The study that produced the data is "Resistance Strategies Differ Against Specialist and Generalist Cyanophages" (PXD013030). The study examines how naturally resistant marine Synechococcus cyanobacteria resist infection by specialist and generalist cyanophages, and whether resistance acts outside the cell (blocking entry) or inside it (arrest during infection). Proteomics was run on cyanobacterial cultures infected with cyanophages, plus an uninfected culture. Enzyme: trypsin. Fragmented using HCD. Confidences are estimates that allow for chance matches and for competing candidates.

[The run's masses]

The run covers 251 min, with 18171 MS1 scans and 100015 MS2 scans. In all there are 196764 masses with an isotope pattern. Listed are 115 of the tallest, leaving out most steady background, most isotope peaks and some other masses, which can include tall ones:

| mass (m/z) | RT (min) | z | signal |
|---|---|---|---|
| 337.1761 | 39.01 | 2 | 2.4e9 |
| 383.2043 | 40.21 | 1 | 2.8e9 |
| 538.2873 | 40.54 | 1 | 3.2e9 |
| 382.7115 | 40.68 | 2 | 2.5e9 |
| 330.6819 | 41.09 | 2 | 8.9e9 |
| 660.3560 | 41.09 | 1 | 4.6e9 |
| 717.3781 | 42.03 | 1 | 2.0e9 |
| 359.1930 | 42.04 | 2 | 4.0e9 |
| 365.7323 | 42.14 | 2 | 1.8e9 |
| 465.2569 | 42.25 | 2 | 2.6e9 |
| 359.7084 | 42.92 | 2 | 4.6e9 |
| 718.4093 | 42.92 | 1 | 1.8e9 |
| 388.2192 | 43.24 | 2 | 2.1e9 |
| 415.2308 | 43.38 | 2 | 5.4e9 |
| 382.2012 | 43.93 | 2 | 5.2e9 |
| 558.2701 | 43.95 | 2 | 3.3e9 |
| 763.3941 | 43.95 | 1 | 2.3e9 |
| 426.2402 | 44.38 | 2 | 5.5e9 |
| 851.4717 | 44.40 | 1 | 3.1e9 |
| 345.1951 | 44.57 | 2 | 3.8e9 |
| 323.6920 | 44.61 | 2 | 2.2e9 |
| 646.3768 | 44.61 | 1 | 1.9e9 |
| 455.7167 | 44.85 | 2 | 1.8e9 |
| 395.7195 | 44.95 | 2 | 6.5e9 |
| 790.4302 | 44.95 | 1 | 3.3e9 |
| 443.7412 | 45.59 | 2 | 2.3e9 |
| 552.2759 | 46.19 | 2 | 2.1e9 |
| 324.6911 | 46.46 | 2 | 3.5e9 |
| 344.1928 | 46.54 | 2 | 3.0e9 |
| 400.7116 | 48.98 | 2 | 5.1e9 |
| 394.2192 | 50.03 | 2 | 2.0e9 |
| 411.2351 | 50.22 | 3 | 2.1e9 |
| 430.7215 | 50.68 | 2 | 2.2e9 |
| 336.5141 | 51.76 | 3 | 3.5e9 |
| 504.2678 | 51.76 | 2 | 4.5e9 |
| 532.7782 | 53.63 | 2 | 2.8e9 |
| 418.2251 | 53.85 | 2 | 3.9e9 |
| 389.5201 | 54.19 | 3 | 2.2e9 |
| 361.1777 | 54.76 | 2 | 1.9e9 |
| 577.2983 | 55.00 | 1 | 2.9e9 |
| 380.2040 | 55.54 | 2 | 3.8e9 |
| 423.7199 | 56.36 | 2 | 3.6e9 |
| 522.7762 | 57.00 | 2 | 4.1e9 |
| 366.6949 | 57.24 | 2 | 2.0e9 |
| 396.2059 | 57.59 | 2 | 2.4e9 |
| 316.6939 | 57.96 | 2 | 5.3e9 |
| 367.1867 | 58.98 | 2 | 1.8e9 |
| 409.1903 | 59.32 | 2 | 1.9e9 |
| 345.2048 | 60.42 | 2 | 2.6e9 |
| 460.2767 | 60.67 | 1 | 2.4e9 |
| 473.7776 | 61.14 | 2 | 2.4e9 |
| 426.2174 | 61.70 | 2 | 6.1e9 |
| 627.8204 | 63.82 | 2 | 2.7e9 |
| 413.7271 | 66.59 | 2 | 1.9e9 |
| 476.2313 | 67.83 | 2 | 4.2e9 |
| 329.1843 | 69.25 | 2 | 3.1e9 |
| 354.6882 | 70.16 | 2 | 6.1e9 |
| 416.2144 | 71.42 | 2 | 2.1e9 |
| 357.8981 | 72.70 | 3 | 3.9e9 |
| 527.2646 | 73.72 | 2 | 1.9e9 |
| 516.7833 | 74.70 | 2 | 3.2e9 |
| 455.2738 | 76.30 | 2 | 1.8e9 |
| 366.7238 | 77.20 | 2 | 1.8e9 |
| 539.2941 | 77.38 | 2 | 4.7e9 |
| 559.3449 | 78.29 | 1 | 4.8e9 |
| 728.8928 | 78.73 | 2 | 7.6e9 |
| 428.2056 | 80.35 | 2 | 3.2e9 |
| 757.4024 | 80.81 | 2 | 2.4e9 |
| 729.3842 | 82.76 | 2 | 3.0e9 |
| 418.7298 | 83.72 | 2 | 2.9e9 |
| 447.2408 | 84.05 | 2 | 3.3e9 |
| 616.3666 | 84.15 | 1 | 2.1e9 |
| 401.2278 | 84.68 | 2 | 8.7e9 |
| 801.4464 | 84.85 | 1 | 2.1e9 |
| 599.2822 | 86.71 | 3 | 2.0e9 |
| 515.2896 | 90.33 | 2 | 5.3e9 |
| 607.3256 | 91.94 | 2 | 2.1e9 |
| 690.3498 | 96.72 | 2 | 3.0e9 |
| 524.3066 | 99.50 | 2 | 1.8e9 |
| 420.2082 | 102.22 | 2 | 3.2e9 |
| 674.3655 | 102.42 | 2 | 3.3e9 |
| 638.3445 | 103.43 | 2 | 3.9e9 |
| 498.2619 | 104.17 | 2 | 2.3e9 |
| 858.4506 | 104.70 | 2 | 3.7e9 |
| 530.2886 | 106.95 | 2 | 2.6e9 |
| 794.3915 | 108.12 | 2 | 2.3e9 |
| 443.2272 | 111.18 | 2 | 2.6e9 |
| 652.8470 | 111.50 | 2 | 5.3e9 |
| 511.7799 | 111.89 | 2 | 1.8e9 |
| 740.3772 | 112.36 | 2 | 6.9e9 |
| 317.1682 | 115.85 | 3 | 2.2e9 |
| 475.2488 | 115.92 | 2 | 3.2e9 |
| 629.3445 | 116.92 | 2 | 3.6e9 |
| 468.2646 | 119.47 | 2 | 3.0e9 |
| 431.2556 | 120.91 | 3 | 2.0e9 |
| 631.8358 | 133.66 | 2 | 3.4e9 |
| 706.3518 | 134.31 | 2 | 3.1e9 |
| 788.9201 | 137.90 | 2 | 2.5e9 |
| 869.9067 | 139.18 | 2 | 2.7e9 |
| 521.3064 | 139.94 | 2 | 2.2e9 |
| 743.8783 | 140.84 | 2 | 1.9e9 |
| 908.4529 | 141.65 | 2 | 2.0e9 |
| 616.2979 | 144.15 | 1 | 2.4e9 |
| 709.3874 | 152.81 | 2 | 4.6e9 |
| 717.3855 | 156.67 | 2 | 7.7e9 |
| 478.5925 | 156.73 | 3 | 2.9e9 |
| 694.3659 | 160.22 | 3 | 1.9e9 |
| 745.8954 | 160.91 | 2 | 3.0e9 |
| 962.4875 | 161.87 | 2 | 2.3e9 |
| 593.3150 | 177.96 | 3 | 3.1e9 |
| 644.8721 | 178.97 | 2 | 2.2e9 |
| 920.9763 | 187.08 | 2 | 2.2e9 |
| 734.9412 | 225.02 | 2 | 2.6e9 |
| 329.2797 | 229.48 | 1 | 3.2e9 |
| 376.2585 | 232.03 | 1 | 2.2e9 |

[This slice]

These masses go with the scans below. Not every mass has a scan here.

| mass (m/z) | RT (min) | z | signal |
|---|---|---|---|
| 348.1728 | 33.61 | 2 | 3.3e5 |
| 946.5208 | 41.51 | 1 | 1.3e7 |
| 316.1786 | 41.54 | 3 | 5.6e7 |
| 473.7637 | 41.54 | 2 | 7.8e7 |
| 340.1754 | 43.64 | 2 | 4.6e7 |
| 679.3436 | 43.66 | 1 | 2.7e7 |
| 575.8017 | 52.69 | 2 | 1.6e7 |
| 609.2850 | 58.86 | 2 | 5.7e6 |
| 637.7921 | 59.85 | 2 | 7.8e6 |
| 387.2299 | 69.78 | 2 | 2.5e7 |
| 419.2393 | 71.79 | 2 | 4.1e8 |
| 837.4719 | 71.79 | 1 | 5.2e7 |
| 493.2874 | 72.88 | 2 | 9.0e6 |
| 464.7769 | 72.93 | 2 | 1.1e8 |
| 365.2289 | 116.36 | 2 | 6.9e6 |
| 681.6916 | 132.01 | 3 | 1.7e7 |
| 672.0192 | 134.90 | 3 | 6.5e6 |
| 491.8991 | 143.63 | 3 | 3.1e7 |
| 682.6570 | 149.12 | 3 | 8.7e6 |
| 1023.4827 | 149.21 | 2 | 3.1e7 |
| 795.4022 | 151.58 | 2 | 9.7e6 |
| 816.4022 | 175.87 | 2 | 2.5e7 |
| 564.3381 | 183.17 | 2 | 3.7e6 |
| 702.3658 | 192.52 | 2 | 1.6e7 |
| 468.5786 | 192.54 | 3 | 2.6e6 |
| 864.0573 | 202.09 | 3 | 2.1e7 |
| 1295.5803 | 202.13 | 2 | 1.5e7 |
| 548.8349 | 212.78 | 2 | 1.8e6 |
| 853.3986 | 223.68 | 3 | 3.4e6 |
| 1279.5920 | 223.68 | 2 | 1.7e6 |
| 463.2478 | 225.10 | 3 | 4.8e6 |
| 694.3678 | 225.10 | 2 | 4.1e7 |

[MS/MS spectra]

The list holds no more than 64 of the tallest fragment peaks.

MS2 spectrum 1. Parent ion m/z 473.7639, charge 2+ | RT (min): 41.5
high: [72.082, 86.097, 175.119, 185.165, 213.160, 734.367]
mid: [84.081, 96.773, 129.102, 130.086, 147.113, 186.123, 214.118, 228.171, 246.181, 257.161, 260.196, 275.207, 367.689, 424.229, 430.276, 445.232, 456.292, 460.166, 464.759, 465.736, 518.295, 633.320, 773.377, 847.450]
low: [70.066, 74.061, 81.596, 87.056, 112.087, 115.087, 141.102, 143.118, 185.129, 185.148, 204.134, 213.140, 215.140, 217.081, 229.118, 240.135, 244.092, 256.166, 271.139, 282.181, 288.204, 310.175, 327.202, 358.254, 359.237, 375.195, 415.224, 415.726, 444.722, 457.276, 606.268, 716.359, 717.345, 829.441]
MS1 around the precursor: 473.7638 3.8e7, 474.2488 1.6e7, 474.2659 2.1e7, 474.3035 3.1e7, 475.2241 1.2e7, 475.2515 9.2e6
Best hit: VLTDNEKK
ID confidence: confident
Peak assignments:
- a2, 185.165
- y6, 734.367
- V immonium, 72.082
- L/I immonium, 86.097
- b2, 213.160
- y1-H2O, 129.102
- y1, 147.113
- y7, 847.450
- y7 2+, 424.229
- y2, 275.207
- p-H2O 2+, 464.759
- y5, 633.320
- y4, 518.295
- K-NH3 immonium, 84.081
- y6 2+, 367.689
- int. TDNE, 460.166
- y1-NH3, 130.086
- int. LT, 215.140
- int. NE, 244.092
- y7-H2O 2+ isotope, 415.726
- y7-H2O 2+, 415.224
- y7-H2O, 829.441
- N immonium, 87.056
- T immonium, 74.061
- y6-H2O, 716.359
- int. TD, 217.081
- y6-NH3, 717.345

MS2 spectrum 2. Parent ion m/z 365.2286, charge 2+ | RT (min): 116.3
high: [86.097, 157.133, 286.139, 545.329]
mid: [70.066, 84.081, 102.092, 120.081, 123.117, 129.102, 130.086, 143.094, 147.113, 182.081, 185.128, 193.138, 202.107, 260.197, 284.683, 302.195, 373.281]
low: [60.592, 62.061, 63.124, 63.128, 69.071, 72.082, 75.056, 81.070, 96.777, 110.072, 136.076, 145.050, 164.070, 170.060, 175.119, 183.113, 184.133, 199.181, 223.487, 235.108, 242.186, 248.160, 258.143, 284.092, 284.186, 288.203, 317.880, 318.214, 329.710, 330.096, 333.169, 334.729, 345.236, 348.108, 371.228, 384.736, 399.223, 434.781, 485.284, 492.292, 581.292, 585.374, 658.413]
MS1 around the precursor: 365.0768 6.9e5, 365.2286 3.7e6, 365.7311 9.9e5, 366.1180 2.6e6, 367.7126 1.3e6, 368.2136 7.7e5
Best hit: AIGDLLK
ID confidence: probable
Peak assignments:
- a2, 157.133
- L/I immonium, 86.097
- y5, 545.329
- int. IGD, 286.139
- y1, 147.113
- b2, 185.128
- y2, 260.197
- y3, 373.281
- y1-H2O, 129.102
- K-NH3 immonium, 84.081
- y1-NH3, 130.086
- int. IGDL, 399.223
- y6, 658.413
- y6 2+, 329.710
- y2-H2O, 242.186

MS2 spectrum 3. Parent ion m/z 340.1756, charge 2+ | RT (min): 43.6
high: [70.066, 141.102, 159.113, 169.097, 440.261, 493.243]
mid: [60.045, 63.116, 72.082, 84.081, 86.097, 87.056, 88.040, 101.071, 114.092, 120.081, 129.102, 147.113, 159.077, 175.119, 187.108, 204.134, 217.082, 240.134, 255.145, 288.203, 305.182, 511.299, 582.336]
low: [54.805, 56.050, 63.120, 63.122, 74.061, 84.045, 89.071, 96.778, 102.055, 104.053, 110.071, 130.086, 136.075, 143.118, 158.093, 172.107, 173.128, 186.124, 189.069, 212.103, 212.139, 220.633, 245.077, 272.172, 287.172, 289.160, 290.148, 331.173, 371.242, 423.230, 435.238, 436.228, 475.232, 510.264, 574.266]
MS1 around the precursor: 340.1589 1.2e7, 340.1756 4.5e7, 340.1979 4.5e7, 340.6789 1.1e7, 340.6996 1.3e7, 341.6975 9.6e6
Best hit: SVGMTGK
ID confidence: confident
Peak assignments:
- a2, 159.113
- y5, 493.243
- b2-H2O, 169.097
- V immonium, 72.082
- y2, 204.134
- y3, 305.182
- b2, 187.108
- y1-H2O, 129.102
- y1, 147.113
- K-NH3 immonium, 84.081
- int. TG, 159.077
- a1, 60.045
- y1-NH3, 130.086
- y2-H2O, 186.124
- int. GM, 189.069
- T immonium, 74.061
- y5-H2O, 475.232
- p-H2O 2+, 331.173
- y3-H2O, 287.172
- M immonium, 104.053

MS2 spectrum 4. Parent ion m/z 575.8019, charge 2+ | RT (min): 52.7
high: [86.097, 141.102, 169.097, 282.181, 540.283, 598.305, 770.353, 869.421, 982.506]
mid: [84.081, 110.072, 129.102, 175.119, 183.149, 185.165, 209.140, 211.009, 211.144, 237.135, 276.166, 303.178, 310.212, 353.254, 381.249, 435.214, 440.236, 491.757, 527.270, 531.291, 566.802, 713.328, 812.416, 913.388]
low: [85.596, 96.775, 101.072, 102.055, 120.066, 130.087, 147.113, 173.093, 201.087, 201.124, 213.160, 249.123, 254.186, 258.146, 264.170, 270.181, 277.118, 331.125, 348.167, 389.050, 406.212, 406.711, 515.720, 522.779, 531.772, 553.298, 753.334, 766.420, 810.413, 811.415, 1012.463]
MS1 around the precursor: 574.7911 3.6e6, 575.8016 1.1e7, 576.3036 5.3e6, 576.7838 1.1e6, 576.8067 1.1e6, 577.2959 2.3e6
Best hit: APLVGDASHQR
ID confidence: confident
Peak assignments:
- y7, 770.353
- b2, 169.097
- y8, 869.421
- b3, 282.181
- y10 2+, 540.283
- L/I immonium, 86.097
- a2, 141.102
- y9, 982.506
- y5, 598.305
- int. PL, 211.144
- a4, 353.254
- int. PL-CO, 183.149
- y1, 175.119
- b4, 381.249
- y8 2+, 435.214
- H immonium, 110.072
- y6, 713.328
- int. PLV, 310.212
- int. LV-CO, 185.165
- y4, 527.270
- y9 2+, 491.757
- y2, 303.178
- y3, 440.236
- p-H2O 2+, 566.802
- b3-H2O, 264.170
- a3, 254.186
- Q immonium, 101.072
- b6, 553.298
- y7-NH3, 753.334
- y10-NH3 2+, 531.772
- int. LVG, 270.181
- y6-H2O 2+, 348.167
- int. LV, 213.160
- int. GDAS, 331.125

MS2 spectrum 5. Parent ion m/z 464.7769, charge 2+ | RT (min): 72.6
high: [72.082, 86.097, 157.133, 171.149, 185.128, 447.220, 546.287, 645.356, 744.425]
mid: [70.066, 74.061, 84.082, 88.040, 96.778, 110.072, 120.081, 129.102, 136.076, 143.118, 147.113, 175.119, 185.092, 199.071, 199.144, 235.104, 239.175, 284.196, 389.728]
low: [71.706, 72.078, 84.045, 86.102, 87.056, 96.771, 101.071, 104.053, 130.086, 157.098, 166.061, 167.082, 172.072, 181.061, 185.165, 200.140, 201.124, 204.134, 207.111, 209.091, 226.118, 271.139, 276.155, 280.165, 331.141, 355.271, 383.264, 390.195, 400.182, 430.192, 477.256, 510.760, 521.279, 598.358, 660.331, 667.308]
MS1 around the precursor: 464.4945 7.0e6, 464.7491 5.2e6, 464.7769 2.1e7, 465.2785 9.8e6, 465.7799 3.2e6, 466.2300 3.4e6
Best hit: AIVVVGNEK
ID confidence: confident
Peak assignments:
- a2, 157.133
- L/I immonium, 86.097
- b2, 185.128
- y5, 546.287
- V immonium, 72.082
- y6, 645.356
- y7, 744.425
- y4, 447.220
- int. VV-CO, 171.149
- b3, 284.196
- y1-H2O, 129.102
- int. VV, 199.144
- K-NH3 immonium, 84.082
- y1, 147.113
- y2, 276.155
- y4-NH3, 430.192
- y3, 390.195
- y1-NH3, 130.086
- E-H2O immonium, 84.045
- b4, 383.264
- int. VGNE, 400.182
- a4, 355.271
- N immonium, 87.056
- int. GN, 172.072
- int. VG, 157.098
- int. VGN, 271.139

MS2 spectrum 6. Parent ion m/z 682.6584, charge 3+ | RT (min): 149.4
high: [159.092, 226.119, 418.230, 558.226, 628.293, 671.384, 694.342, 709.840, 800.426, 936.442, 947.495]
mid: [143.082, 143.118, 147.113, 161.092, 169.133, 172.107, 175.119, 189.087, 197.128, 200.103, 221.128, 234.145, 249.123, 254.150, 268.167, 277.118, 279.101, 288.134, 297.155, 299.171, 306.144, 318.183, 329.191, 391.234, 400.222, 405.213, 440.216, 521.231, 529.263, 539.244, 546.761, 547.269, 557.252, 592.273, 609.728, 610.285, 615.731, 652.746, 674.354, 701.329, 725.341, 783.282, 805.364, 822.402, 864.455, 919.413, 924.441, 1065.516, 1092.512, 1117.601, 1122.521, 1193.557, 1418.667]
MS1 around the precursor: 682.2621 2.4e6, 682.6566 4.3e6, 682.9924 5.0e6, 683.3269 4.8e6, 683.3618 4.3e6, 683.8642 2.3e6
Best hit: STDGPVAPQAWNQFEPSSK
ID confidence: confident
Peak assignments:
- y4, 418.230
- W immonium, 159.092
- y8, 936.442
- y6, 694.342
- int. PQ, 226.119
- y12 2+, 709.840
- b7, 628.293
- int. APQ, 297.155
- y9, 1122.521
- y5, 547.269
- int. QA, 200.103
- y7, 822.402
- y10, 1193.557
- y5-H2O, 529.263
- y1, 147.113
- b10, 924.441
- int. FE-CO, 249.123
- b2, 189.087
- int. QA-CO, 172.107
- int. GPV, 254.150
- y12-NH3 2+, 701.329
- y12, 1418.667
- int. PV-CO, 169.133
- b8, 725.341
- b11-H2O, 1092.512
- y3 2+, 161.092
- int. FE, 277.118
- b6, 557.252
- y8-NH3, 919.413
- b6-H2O, 539.244
- y2, 234.145
- b7-H2O, 610.285
- int. PV, 197.128
- y4-H2O, 400.222
- int. PVA, 268.167

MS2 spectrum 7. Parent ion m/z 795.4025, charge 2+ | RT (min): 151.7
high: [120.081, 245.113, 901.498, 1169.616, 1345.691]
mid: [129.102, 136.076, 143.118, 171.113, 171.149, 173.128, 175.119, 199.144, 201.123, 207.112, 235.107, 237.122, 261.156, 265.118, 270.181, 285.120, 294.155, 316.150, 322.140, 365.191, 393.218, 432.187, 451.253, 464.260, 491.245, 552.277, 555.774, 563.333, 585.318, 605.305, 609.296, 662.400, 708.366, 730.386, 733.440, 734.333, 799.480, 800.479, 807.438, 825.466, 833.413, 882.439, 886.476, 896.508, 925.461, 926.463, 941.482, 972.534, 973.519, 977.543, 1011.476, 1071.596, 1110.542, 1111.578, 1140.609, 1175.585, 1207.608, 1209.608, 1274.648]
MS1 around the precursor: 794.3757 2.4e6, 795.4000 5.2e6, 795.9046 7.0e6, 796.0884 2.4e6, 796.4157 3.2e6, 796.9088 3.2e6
Best hit: FSGGTYGLVVGHVAPE
ID confidence: confident
Peak assignments:
- y2, 245.113
- F immonium, 120.081
- b14, 1345.691
- int. GTY, 322.140
- Y immonium, 136.076
- y10, 977.543
- a2, 207.112
- int. GHVA, 365.191
- y7, 708.366
- y6, 609.296
- y11, 1140.609
- y3, 316.150
- b2, 235.107
- int. GLV, 270.181
- int. VGH, 294.155
- b13, 1274.648
- y8, 807.438
- b9, 882.439
- y5, 552.277
- b12, 1175.585
- b5-H2O, 432.187

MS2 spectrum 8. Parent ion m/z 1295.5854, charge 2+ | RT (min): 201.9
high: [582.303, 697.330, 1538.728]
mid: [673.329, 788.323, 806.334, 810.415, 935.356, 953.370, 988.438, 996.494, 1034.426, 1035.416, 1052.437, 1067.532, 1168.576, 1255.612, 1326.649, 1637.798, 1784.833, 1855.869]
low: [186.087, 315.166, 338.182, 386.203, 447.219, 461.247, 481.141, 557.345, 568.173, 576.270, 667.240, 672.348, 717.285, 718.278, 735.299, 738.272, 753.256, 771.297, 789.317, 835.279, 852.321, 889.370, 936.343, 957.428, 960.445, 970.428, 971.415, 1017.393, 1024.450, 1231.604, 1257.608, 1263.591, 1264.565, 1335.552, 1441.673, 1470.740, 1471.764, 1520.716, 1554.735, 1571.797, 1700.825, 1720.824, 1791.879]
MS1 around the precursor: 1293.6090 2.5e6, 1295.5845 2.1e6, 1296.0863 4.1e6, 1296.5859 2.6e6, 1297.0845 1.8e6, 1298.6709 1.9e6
Best hit: SINASDM[Oxidation]AM[Oxidation]VPDASTAWIDPFYR
ID confidence: confident
Peak assignments:
- y13, 1538.728
- y4, 582.303
- y5, 697.330
- y7, 996.494
- y14, 1637.798
- b10, 1052.437
- y10, 1255.612
- b9, 953.370
- y6, 810.415
- y11, 1326.649
- b10-H2O, 1034.426
- b10-CH4SO, 988.438
- y15, 1784.833
- b10-NH3, 1035.416
- b8-H2O, 788.323
- y8, 1067.532
- y9, 1168.576
- y16, 1855.869
- b9-H2O, 935.356
- b8, 806.334
- p-CH4SO 2+, 1263.591
- b3, 315.166
- b9-CH4SO, 889.370
- b7-H2O, 717.285
- b9-NH3, 936.343
- a10, 1024.450
- b7, 735.299
- y13-H2O, 1520.716
- y2, 338.182
- b4, 386.203
- y15-CH4SO, 1720.824
- y12, 1441.673
- y16-CH4SO, 1791.879
- int. NA, 186.087
- int. DM[Oxidation]AM[Oxidation], 481.141
- b13, 1335.552
- b7-NH3, 718.278

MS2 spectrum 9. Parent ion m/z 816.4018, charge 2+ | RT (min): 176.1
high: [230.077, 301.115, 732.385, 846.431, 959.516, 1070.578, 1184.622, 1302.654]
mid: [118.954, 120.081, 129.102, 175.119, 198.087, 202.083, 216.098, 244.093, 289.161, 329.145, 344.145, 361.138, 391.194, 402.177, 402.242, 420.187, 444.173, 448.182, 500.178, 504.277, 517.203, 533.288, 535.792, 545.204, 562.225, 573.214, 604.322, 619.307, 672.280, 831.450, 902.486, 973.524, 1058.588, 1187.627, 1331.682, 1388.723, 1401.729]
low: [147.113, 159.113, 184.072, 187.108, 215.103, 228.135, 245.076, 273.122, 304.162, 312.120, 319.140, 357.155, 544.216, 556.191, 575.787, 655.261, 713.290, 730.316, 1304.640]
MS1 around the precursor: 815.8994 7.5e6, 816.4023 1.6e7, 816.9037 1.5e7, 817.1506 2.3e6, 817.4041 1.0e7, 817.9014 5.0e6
Best hit: [Carbamidomethyl]-ADGFNPAAVQAMINR
ID confidence: possible
Other candidates: AD[Carbamidomethyl]GFNPAAVQAMINR [unlikely]
Localization is not certain.
Peak assignments (best match):
- y10, 1070.578
- b3, 301.115
- y6, 732.385
- y11, 1184.622
- b2, 244.093
- y8, 902.486
- y7, 831.450
- b5, 562.225
- y1, 175.119
- a4, 420.187
- b4, 448.182
- y5, 604.322
- y9, 973.524
- y10 2+, 535.792
- F immonium, 120.081
- b5-NH3, 545.204
- y4, 533.288
- y3, 402.242
- y2, 289.161
- y13, 1388.723
- a2, 216.098
- y12, 1331.682
- b7-NH3, 713.290
- b5-H2O, 544.216
- a3, 273.122
- int. GFN, 319.140
- b7, 730.316
- int. VQ, 228.135

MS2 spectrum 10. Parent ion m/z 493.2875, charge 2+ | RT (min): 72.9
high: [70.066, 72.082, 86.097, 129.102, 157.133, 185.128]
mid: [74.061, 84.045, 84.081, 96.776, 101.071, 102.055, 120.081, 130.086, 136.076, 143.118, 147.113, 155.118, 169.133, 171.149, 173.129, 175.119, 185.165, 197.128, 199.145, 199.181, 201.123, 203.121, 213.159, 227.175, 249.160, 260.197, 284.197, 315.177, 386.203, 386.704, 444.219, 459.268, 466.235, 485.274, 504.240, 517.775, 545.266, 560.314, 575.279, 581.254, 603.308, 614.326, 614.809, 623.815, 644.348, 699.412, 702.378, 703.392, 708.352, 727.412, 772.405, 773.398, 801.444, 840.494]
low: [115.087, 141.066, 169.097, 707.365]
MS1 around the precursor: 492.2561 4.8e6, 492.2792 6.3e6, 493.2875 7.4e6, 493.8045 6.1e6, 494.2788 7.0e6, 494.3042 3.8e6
Relative to scan 5, this peptide measures about 57.02 Da heavier. Shared peaks include that scan's b2, b3 and y1. Moved by the same mass: that scan's y4 to 504.240, y5 to 603.308, y6 to 702.378, y7 to 801.444.
Best hit: AIVVVGNE[Carbamidomethyl]K
ID confidence: likely
Peak assignments:
- L/I immonium, 86.097
- V immonium, 72.082
- a2, 157.133
- y1-H2O, 129.102
- b2, 185.128
- y5, 603.308
- y1, 147.113
- K-NH3 immonium, 84.081
- y4, 504.240
- b3, 284.197
- y6, 702.378
- y1-NH3, 130.086
- y7, 801.444

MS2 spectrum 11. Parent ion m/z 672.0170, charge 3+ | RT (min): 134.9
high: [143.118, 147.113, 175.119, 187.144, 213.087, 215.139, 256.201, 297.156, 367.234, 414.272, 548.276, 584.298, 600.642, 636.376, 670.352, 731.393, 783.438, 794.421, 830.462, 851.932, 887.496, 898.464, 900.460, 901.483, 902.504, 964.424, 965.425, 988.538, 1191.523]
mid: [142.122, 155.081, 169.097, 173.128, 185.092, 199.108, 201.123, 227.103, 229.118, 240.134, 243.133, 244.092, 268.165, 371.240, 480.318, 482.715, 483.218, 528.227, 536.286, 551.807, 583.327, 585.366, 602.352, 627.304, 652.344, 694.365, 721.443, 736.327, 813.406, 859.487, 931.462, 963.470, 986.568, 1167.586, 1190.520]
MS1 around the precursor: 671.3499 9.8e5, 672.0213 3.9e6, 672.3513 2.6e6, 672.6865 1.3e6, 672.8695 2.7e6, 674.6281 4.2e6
Best hit: LTPDSIDQS[Formyl]AVEDQVIKK
ID confidence: unlikely
Peak assignments:
- y16 3+, 600.642
- y16 2+, 900.460
- a2, 187.144
- b2, 215.139
- y14 2+, 794.421
- y1, 147.113
- y15 2+, 851.932
- y12 2+, 694.365
- y7, 859.487

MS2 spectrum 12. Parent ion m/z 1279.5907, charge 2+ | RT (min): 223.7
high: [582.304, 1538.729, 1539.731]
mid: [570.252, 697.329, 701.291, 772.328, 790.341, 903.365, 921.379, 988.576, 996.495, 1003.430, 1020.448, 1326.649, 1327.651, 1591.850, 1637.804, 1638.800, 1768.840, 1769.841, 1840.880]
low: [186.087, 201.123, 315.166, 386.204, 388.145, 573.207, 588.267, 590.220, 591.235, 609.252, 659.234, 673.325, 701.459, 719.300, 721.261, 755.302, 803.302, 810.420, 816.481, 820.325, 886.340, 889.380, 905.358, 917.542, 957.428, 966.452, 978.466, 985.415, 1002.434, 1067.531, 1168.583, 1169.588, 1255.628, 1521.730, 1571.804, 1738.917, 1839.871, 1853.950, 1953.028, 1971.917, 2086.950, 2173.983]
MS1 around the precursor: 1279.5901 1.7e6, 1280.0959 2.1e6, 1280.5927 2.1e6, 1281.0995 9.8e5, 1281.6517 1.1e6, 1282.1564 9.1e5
Compared with scan 8, the neutral mass is about 31.99 Da lighter. Recurring here: scan 8's y5, y6, y7, y8, y9, y11, y13 and y14. Moved by the same mass: that scan's b9 to 921.379, b10 to 1020.448.
Best hit: SINASDMAMVPDASTAWIDPFYR
ID confidence: confident
Peak assignments:
- y13 isotope, 1539.731
- y13, 1538.729
- y4, 582.304
- y14 isotope, 1638.800
- y15 isotope, 1769.841
- b8-H2O, 772.328
- y14, 1637.804
- b8, 790.341
- y16 isotope, 1840.880
- y15, 1768.840
- b9, 921.379
- y5, 697.329
- y11 isotope, 1327.651
- y11, 1326.649
- b9-H2O, 903.365
- b10, 1020.448
- y7, 996.495
- b6-H2O, 570.252
- b10-NH3, 1003.430
- b7-H2O, 701.291
- b6, 588.267
- y16, 1839.871
- b3, 315.166
- b10-H2O, 1002.434
- y6, 810.420
- b7, 719.300
- b4, 386.204
- y8, 1067.531
- int. NASD, 388.145
- y9 isotope, 1169.588
- int. NA, 186.087
- y9, 1168.583
- b2, 201.123

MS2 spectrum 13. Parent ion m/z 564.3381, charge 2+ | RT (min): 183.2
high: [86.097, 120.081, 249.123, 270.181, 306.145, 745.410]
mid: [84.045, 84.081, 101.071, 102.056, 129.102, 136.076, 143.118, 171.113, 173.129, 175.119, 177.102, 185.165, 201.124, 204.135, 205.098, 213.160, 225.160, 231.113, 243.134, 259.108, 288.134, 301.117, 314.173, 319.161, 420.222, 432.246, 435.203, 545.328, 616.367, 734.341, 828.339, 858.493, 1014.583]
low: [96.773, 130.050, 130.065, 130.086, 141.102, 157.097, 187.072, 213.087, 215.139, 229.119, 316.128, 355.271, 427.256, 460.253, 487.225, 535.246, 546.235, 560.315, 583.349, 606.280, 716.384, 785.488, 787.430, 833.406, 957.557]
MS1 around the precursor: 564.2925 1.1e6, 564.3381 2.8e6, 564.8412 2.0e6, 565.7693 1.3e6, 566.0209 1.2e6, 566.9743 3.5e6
Best hit: IGVLEALID[Carbamidomethyl]K
ID confidence: likely
Peak assignments:
- L/I immonium, 86.097
- b3, 270.181
- y6, 745.410
- y7, 858.493
- y2, 319.161
- b2, 171.113
- y5, 616.367
- y9, 1014.583
- y3, 432.246
- a2, 143.118
- y1-H2O, 129.102
- y4, 545.328
- E-H2O immonium, 84.045
- int. LEA, 314.173
- E immonium, 102.056
- K-NH3 immonium, 84.081
- y1-NH3, 130.086
- b6, 583.349
- int. LEAL, 427.256
- y8, 957.557

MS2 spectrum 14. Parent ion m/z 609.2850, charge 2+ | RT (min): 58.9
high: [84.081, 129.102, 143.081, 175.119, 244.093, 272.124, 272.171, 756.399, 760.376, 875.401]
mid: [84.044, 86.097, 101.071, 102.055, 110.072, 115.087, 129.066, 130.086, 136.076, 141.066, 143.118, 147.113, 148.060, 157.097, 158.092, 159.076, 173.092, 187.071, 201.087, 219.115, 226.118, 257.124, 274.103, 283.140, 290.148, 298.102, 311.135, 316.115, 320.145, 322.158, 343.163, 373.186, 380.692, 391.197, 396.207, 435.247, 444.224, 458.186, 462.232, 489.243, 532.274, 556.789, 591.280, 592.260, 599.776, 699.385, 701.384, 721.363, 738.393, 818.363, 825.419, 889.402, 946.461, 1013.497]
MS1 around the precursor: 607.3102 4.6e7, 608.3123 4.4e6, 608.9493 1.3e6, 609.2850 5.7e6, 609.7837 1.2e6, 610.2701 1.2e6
Best hit: AAEADPSQAAMR
ID confidence: probable
Peak assignments:
- y7, 760.376
- b2, 143.081
- y1, 175.119
- y8, 875.401
- b3, 272.124
- a2, 115.087
- y7 2+, 380.692
- Q immonium, 101.071
- E immonium, 102.055
- E-H2O immonium, 84.044
- b5, 458.186
- b4, 343.163
- int. EAD, 316.115
- int. EAD-H2O, 298.102
- y1-NH3, 158.092

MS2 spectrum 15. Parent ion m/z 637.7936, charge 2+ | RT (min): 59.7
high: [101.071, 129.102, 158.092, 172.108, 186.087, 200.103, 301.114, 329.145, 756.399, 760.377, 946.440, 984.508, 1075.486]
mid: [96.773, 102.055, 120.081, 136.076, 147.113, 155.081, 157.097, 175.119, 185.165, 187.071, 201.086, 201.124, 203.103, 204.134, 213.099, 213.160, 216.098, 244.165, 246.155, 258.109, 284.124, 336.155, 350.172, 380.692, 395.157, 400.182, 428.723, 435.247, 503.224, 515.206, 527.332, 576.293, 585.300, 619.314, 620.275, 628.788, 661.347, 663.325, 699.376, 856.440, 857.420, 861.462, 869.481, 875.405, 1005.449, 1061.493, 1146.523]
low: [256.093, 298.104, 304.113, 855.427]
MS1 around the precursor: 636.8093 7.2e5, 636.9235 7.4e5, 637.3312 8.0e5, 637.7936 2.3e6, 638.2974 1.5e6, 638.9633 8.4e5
Compared with scan 14, the neutral mass is about 57.02 Da heavier. Shared peaks include that scan's y1, y7, y7 2+ and y8. Shifted by that mass: that scan's b2 to 200.103, b3 to 329.145, b4 to 400.182, b5 to 515.206.
Best hit: [Carbamidomethyl]-AAEADPSQAAMR
ID confidence: likely
Peak assignments:
- y7, 760.377
- a2, 172.108
- b2, 200.103
- a1, 101.071
- y1-NH3, 158.092
- y10, 1075.486
- b3, 329.145
- y9, 946.440
- y8, 875.405
- y1, 175.119
- int. AD, 187.071
- y5, 576.293
- E immonium, 102.055
- int. AE, 201.086
- int. ADP, 284.124
- b5, 515.206
- int. SQ, 216.098
- y11, 1146.523
- y7 2+, 380.692
- b4, 400.182
- p-H2O 2+, 628.788
- y6, 663.325

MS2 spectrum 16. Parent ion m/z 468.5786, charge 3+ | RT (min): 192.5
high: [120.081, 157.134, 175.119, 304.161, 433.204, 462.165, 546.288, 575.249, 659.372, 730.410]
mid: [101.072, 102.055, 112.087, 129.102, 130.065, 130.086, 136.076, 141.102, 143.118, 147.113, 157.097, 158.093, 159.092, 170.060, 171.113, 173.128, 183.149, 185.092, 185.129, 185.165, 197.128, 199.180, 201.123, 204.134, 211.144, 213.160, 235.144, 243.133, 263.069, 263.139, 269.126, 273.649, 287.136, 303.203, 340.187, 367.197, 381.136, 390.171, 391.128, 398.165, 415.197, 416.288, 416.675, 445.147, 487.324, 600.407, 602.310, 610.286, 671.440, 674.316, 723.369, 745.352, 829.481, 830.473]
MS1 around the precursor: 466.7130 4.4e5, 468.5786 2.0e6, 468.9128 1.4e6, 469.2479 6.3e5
Best hit: DM[Oxidation]QAIVALLEER
ID confidence: confident
Peak assignments:
- y4, 546.288
- y3, 433.204
- b4, 462.165
- y5, 659.372
- y6, 730.410
- y1, 175.119
- b5, 575.249
- y2, 304.161
- int. AI-CO, 157.134
- int. IV-CO, 185.165
- b6, 674.316
- b7, 745.352
- b3, 391.128
- int. AI, 185.129
- E immonium, 102.055
- int. VA-CO, 143.118
- int. IV, 213.160
- b2, 263.069
- y7, 829.481
- Q immonium, 101.072
- int. LE, 243.133
- y3-H2O, 415.197
- y1-NH3, 158.093
- y4 2+, 273.649
- int. VA, 171.113
- y2-NH3, 287.136
- R-NH3 immonium, 112.087
- b4-CH4SO, 398.165

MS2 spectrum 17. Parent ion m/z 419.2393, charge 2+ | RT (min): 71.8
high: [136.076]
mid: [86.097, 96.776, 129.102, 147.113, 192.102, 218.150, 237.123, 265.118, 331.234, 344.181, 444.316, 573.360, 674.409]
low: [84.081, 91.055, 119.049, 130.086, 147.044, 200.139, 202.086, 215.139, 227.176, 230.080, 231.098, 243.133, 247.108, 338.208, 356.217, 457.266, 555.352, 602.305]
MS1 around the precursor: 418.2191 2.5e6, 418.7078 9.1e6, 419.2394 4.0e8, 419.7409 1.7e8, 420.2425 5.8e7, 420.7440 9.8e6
Best hit: YTEIIAK
ID confidence: confident
Peak assignments:
- Y immonium, 136.076
- a2, 237.123
- y2, 218.150
- y5, 573.360
- y6, 674.409
- y3, 331.234
- y1, 147.113
- L/I immonium, 86.097
- int. TEI, 344.181
- y1-H2O, 129.102
- y4, 444.316
- b2, 265.118
- int. TE, 231.098
- int. EI, 243.133
- b2-H2O, 247.108
- K-NH3 immonium, 84.081
- int. EII, 356.217
- y5-H2O, 555.352
- int. TEII, 457.266
- y2-H2O, 200.139
- y1-NH3, 130.086
- int. EI-CO, 215.139
- int. II, 227.176
- int. EII-H2O, 338.208

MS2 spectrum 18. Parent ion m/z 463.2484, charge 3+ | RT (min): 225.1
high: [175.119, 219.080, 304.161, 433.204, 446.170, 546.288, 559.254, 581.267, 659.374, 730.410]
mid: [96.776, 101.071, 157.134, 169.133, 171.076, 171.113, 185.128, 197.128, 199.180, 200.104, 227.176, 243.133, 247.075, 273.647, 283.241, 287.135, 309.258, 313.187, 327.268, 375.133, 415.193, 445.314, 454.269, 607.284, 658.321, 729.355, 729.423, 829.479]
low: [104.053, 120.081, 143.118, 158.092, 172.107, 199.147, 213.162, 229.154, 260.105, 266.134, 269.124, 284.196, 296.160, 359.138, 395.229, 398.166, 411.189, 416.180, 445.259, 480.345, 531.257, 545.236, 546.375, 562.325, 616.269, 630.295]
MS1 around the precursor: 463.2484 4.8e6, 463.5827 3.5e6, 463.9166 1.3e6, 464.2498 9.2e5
Compared with scan 16, the neutral mass is about 15.99 Da lighter. Recurring here: scan 16's y1, y2, y3, y4, y4 2+, y5, y6 and y7. Moved by the same mass: scan 16's b2 to 247.075, b3 to 375.133, b4 to 446.170, b5 to 559.254, b6 to 658.321.
Best hit: DMQAIVALLEER
ID confidence: confident
Peak assignments:
- y4, 546.288
- y3, 433.204
- b4, 446.170
- y6, 730.410
- y5, 659.374
- y2, 304.161
- a2, 219.080
- b5, 559.254
- y1, 175.119
- b3, 375.133
- y7, 829.479
- b6, 658.321
- int. AI-CO, 157.134
- Q immonium, 101.071
- int. AI, 185.128
- b2, 247.075
- int. QA, 200.104
- int. QAI, 313.187
- b7, 729.355
- y4 2+, 273.647
- int. LL-CO, 199.180
- y3-H2O, 415.193
- y2-NH3, 287.135
- int. VA, 171.113
- int. LE, 243.133
- int. LL, 227.176
- int. AIV, 284.196
- int. MQ, 260.105
- a5, 531.257
- int. VA-CO, 143.118
- y10-H2O 2+, 562.325
- y3-NH3, 416.180
- int. QA-CO, 172.107
- M immonium, 104.053
- int. IV, 213.162
- y1-NH3, 158.092

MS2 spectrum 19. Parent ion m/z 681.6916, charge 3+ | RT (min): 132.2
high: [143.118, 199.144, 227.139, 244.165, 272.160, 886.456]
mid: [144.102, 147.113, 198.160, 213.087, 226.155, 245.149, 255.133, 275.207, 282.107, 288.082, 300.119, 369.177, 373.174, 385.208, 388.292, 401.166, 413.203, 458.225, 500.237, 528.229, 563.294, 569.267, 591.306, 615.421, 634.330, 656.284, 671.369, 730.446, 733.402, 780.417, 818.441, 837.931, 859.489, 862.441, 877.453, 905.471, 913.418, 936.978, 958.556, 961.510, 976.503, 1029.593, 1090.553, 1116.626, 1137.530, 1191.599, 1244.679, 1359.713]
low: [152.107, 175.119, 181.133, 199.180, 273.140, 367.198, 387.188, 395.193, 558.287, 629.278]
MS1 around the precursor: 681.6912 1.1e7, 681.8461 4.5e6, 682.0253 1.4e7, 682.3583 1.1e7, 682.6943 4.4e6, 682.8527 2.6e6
Best hit: [Carbamidomethyl]-LTPDSIDQSAVEDQVIKK
ID confidence: probable
Peak assignments:
- y16 2+, 886.456
- a1, 143.118
- a2, 244.165
- b2, 272.160
- y10, 1116.626
- int. PDSID, 528.229
- y7, 859.489
- y12, 1359.713
- y8, 958.556
- y2, 275.207
- int. PDS, 300.119
- y14 2+, 780.417
- y9, 1029.593
- y11, 1244.679
- y17 2+, 936.978
- y5, 615.421
- y3, 388.292
- int. PD, 213.087
- y16-H2O 2+, 877.453
- int. TPDS, 401.166
- y16 3+, 591.306
- y6, 730.446
- int. PDSIDQ, 656.284
- int. PDS-H2O, 282.107
- y1, 147.113
- y15 2+, 837.931
- int. PDSI, 413.203
- int. SAVE, 387.188

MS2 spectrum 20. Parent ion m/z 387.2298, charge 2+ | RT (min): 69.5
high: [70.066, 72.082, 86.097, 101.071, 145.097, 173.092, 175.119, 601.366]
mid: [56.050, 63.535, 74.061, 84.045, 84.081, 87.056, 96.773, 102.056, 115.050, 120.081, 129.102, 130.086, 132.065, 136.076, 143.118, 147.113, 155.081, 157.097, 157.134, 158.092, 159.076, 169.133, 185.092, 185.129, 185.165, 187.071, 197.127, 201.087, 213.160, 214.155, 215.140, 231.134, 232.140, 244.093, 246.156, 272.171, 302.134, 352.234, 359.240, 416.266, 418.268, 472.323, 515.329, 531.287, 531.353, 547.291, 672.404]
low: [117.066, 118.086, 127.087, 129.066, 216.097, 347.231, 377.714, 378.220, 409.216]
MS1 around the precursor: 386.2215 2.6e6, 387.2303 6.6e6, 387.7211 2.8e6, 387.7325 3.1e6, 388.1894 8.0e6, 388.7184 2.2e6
Best hit: TAELLAR
ID confidence: confident
Peak assignments:
- L/I immonium, 86.097
- a2, 145.097
- y1, 175.119
- b2, 173.092
- y5, 601.366
- a1, 74.061
- y4, 472.323
- E immonium, 102.056
- y3, 359.240
- E-H2O immonium, 84.045
- y2, 246.156
- int. LA-CO, 157.134
- y1-NH3, 158.092
- int. AE, 201.087
- y6, 672.404
- b2-H2O, 155.081
- int. LA, 185.129
- b3, 302.134
- p-H2O 2+, 378.220

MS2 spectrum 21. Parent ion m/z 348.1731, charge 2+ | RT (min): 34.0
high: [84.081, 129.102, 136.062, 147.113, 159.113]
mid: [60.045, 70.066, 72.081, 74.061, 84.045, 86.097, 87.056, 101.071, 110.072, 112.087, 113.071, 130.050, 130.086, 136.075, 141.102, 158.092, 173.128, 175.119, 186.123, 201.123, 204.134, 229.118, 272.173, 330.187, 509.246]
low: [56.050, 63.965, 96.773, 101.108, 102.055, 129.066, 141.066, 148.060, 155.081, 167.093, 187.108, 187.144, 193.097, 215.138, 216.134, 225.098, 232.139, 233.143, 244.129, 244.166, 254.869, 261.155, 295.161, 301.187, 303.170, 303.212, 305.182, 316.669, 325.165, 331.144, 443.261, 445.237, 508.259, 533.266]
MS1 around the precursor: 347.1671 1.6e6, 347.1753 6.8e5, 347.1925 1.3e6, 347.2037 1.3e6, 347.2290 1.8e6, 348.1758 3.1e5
Against scan 3, the neutral mass is about 16.00 Da heavier. Shared peaks include scan 3's b2, y1, y2 and y3.
Best hit: SVGM[Oxidation]TGK
ID confidence: confident
Peak assignments:
- K-NH3 immonium, 84.081
- y1-H2O, 129.102
- y1, 147.113
- a2, 159.113
- y2, 204.134
- V immonium, 72.081
- y1-NH3, 130.086
- T immonium, 74.061
- a1, 60.045
- y2-H2O, 186.123
- y5-CH4SO, 445.237
- b2, 187.108
- K immonium, 101.108
- b3, 244.129
- a3, 216.134
- y3, 305.182

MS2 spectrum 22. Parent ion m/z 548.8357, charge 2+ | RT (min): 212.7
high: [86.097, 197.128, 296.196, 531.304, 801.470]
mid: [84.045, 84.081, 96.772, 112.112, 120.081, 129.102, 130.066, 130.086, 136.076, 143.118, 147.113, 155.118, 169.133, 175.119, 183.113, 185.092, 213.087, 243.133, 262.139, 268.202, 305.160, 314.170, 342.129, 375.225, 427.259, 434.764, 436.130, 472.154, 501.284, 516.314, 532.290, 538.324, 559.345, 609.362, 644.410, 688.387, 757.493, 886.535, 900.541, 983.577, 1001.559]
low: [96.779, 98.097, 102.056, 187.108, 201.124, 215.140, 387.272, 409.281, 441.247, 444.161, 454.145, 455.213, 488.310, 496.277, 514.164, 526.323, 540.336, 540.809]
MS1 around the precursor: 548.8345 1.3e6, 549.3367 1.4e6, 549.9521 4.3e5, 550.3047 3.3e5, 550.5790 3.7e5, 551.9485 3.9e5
Best hit: [Delta:H(2)C(2)]-IGVLEALIDK
ID confidence: likely
Peak assignments:
- b2, 197.128
- L/I immonium, 86.097
- y7, 801.470
- b3, 296.196
- y6, 688.387
- a2, 169.133
- y2, 262.139
- y1-H2O, 129.102
- y5, 559.345
- y1, 147.113
- int. LEA, 314.170
- y3, 375.225
- b6, 609.362
- K-NH3 immonium, 84.081
- y8, 900.541
- b5, 538.324
- a1, 112.112
- y1-NH3, 130.086
- int. LE, 243.133
- E-H2O immonium, 84.045
- a3, 268.202
- y4, 488.310
- E immonium, 102.056
- int. LE-CO, 215.140
- b4, 409.281

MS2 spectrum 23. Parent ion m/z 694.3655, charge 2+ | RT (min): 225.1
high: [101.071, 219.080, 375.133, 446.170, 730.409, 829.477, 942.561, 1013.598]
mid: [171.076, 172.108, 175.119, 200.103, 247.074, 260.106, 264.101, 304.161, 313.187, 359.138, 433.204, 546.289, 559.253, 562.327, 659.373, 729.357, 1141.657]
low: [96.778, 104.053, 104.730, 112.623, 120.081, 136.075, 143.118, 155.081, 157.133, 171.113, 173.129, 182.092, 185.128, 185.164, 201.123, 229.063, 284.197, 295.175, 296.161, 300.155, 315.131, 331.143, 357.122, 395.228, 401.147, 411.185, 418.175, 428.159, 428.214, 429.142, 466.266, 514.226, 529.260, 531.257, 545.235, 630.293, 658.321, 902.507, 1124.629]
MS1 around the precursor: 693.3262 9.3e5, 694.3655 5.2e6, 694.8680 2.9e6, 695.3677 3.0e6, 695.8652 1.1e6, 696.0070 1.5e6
The same neutral mass as scan 18, in a different charge state and at about the same time. Shared peaks include scan 18's b7, y1, y2, y3, y4, y5, y6 and y7.
Best hit: DMQAIVALLEER
ID confidence: confident
Peak assignments:
- y7, 829.477
- b4, 446.170
- y6, 730.409
- y8, 942.561
- y9, 1013.598
- b3, 375.133
- a2, 219.080
- Q immonium, 101.071
- y5, 659.373
- y4, 546.289
- b2, 247.074
- y2, 304.161
- y3, 433.204
- int. QA, 200.103
- y1, 175.119
- b5, 559.253
- y10-H2O 2+, 562.327
- y10, 1141.657
- int. QA-CO, 172.108
- int. MQ, 260.106
- int. QAI, 313.187
- b7, 729.357
- b4-NH3, 429.142
- a5, 531.257
- int. MQA, 331.143
- y10-NH3, 1124.629
- b6, 658.321
- b3-H2O, 357.122
- b4-H2O, 428.159
- int. AIV, 284.197
- int. AI, 185.128
- M immonium, 104.053
- int. VA-CO, 143.118
- int. VA, 171.113
- int. AI-CO, 157.133
- a4, 418.175
- b2-H2O, 229.063
- y4-NH3, 529.260

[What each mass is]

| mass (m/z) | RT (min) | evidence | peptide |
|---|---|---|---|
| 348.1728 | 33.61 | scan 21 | SVGM[Oxidation]TGK |
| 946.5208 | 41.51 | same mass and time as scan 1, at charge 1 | VLTDNEKK |
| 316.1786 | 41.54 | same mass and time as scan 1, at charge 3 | VLTDNEKK |
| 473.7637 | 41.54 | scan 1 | VLTDNEKK |
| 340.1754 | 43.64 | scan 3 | SVGMTGK |
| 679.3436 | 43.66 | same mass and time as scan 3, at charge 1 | SVGMTGK |
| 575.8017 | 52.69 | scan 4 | APLVGDASHQR |
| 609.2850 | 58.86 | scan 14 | AAEADPSQAAMR |
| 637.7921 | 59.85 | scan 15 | [Carbamidomethyl]-AAEADPSQAAMR (uncertain) |
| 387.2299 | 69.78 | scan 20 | TAELLAR |
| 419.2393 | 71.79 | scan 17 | YTEIIAK |
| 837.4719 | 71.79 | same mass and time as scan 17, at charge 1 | YTEIIAK |
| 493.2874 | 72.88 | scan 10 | AIVVVGNE[Carbamidomethyl]K (uncertain) |
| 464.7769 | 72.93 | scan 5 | AIVVVGNEK |
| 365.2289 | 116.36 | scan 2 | AIGDLLK |
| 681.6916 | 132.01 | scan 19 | [Carbamidomethyl]-LTPDSIDQSAVEDQVIKK |
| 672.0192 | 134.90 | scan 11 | LTPDSIDQS[Formyl]AVEDQVIKK (only a guess) |
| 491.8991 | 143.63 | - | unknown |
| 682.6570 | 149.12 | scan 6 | STDGPVAPQAWNQFEPSSK |
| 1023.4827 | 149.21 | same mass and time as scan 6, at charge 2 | STDGPVAPQAWNQFEPSSK |
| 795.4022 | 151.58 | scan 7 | FSGGTYGLVVGHVAPE |
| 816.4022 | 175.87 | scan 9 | [Carbamidomethyl]-ADGFNPAAVQAMINR (uncertain) |
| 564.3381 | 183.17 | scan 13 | IGVLEALID[Carbamidomethyl]K (uncertain) |
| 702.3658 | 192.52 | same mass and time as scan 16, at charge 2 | DM[Oxidation]QAIVALLEER |
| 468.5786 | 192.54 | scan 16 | DM[Oxidation]QAIVALLEER |
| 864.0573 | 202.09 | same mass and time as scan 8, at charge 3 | SINASDM[Oxidation]AM[Oxidation]VPDASTAWIDPFYR |
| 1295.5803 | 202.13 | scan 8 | SINASDM[Oxidation]AM[Oxidation]VPDASTAWIDPFYR |
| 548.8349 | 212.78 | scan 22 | [Delta:H(2)C(2)]-IGVLEALIDK (uncertain) |
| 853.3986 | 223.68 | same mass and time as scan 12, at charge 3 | SINASDMAMVPDASTAWIDPFYR |
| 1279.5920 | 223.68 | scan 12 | SINASDMAMVPDASTAWIDPFYR |
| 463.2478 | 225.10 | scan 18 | DMQAIVALLEER |
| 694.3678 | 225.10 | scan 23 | DMQAIVALLEER |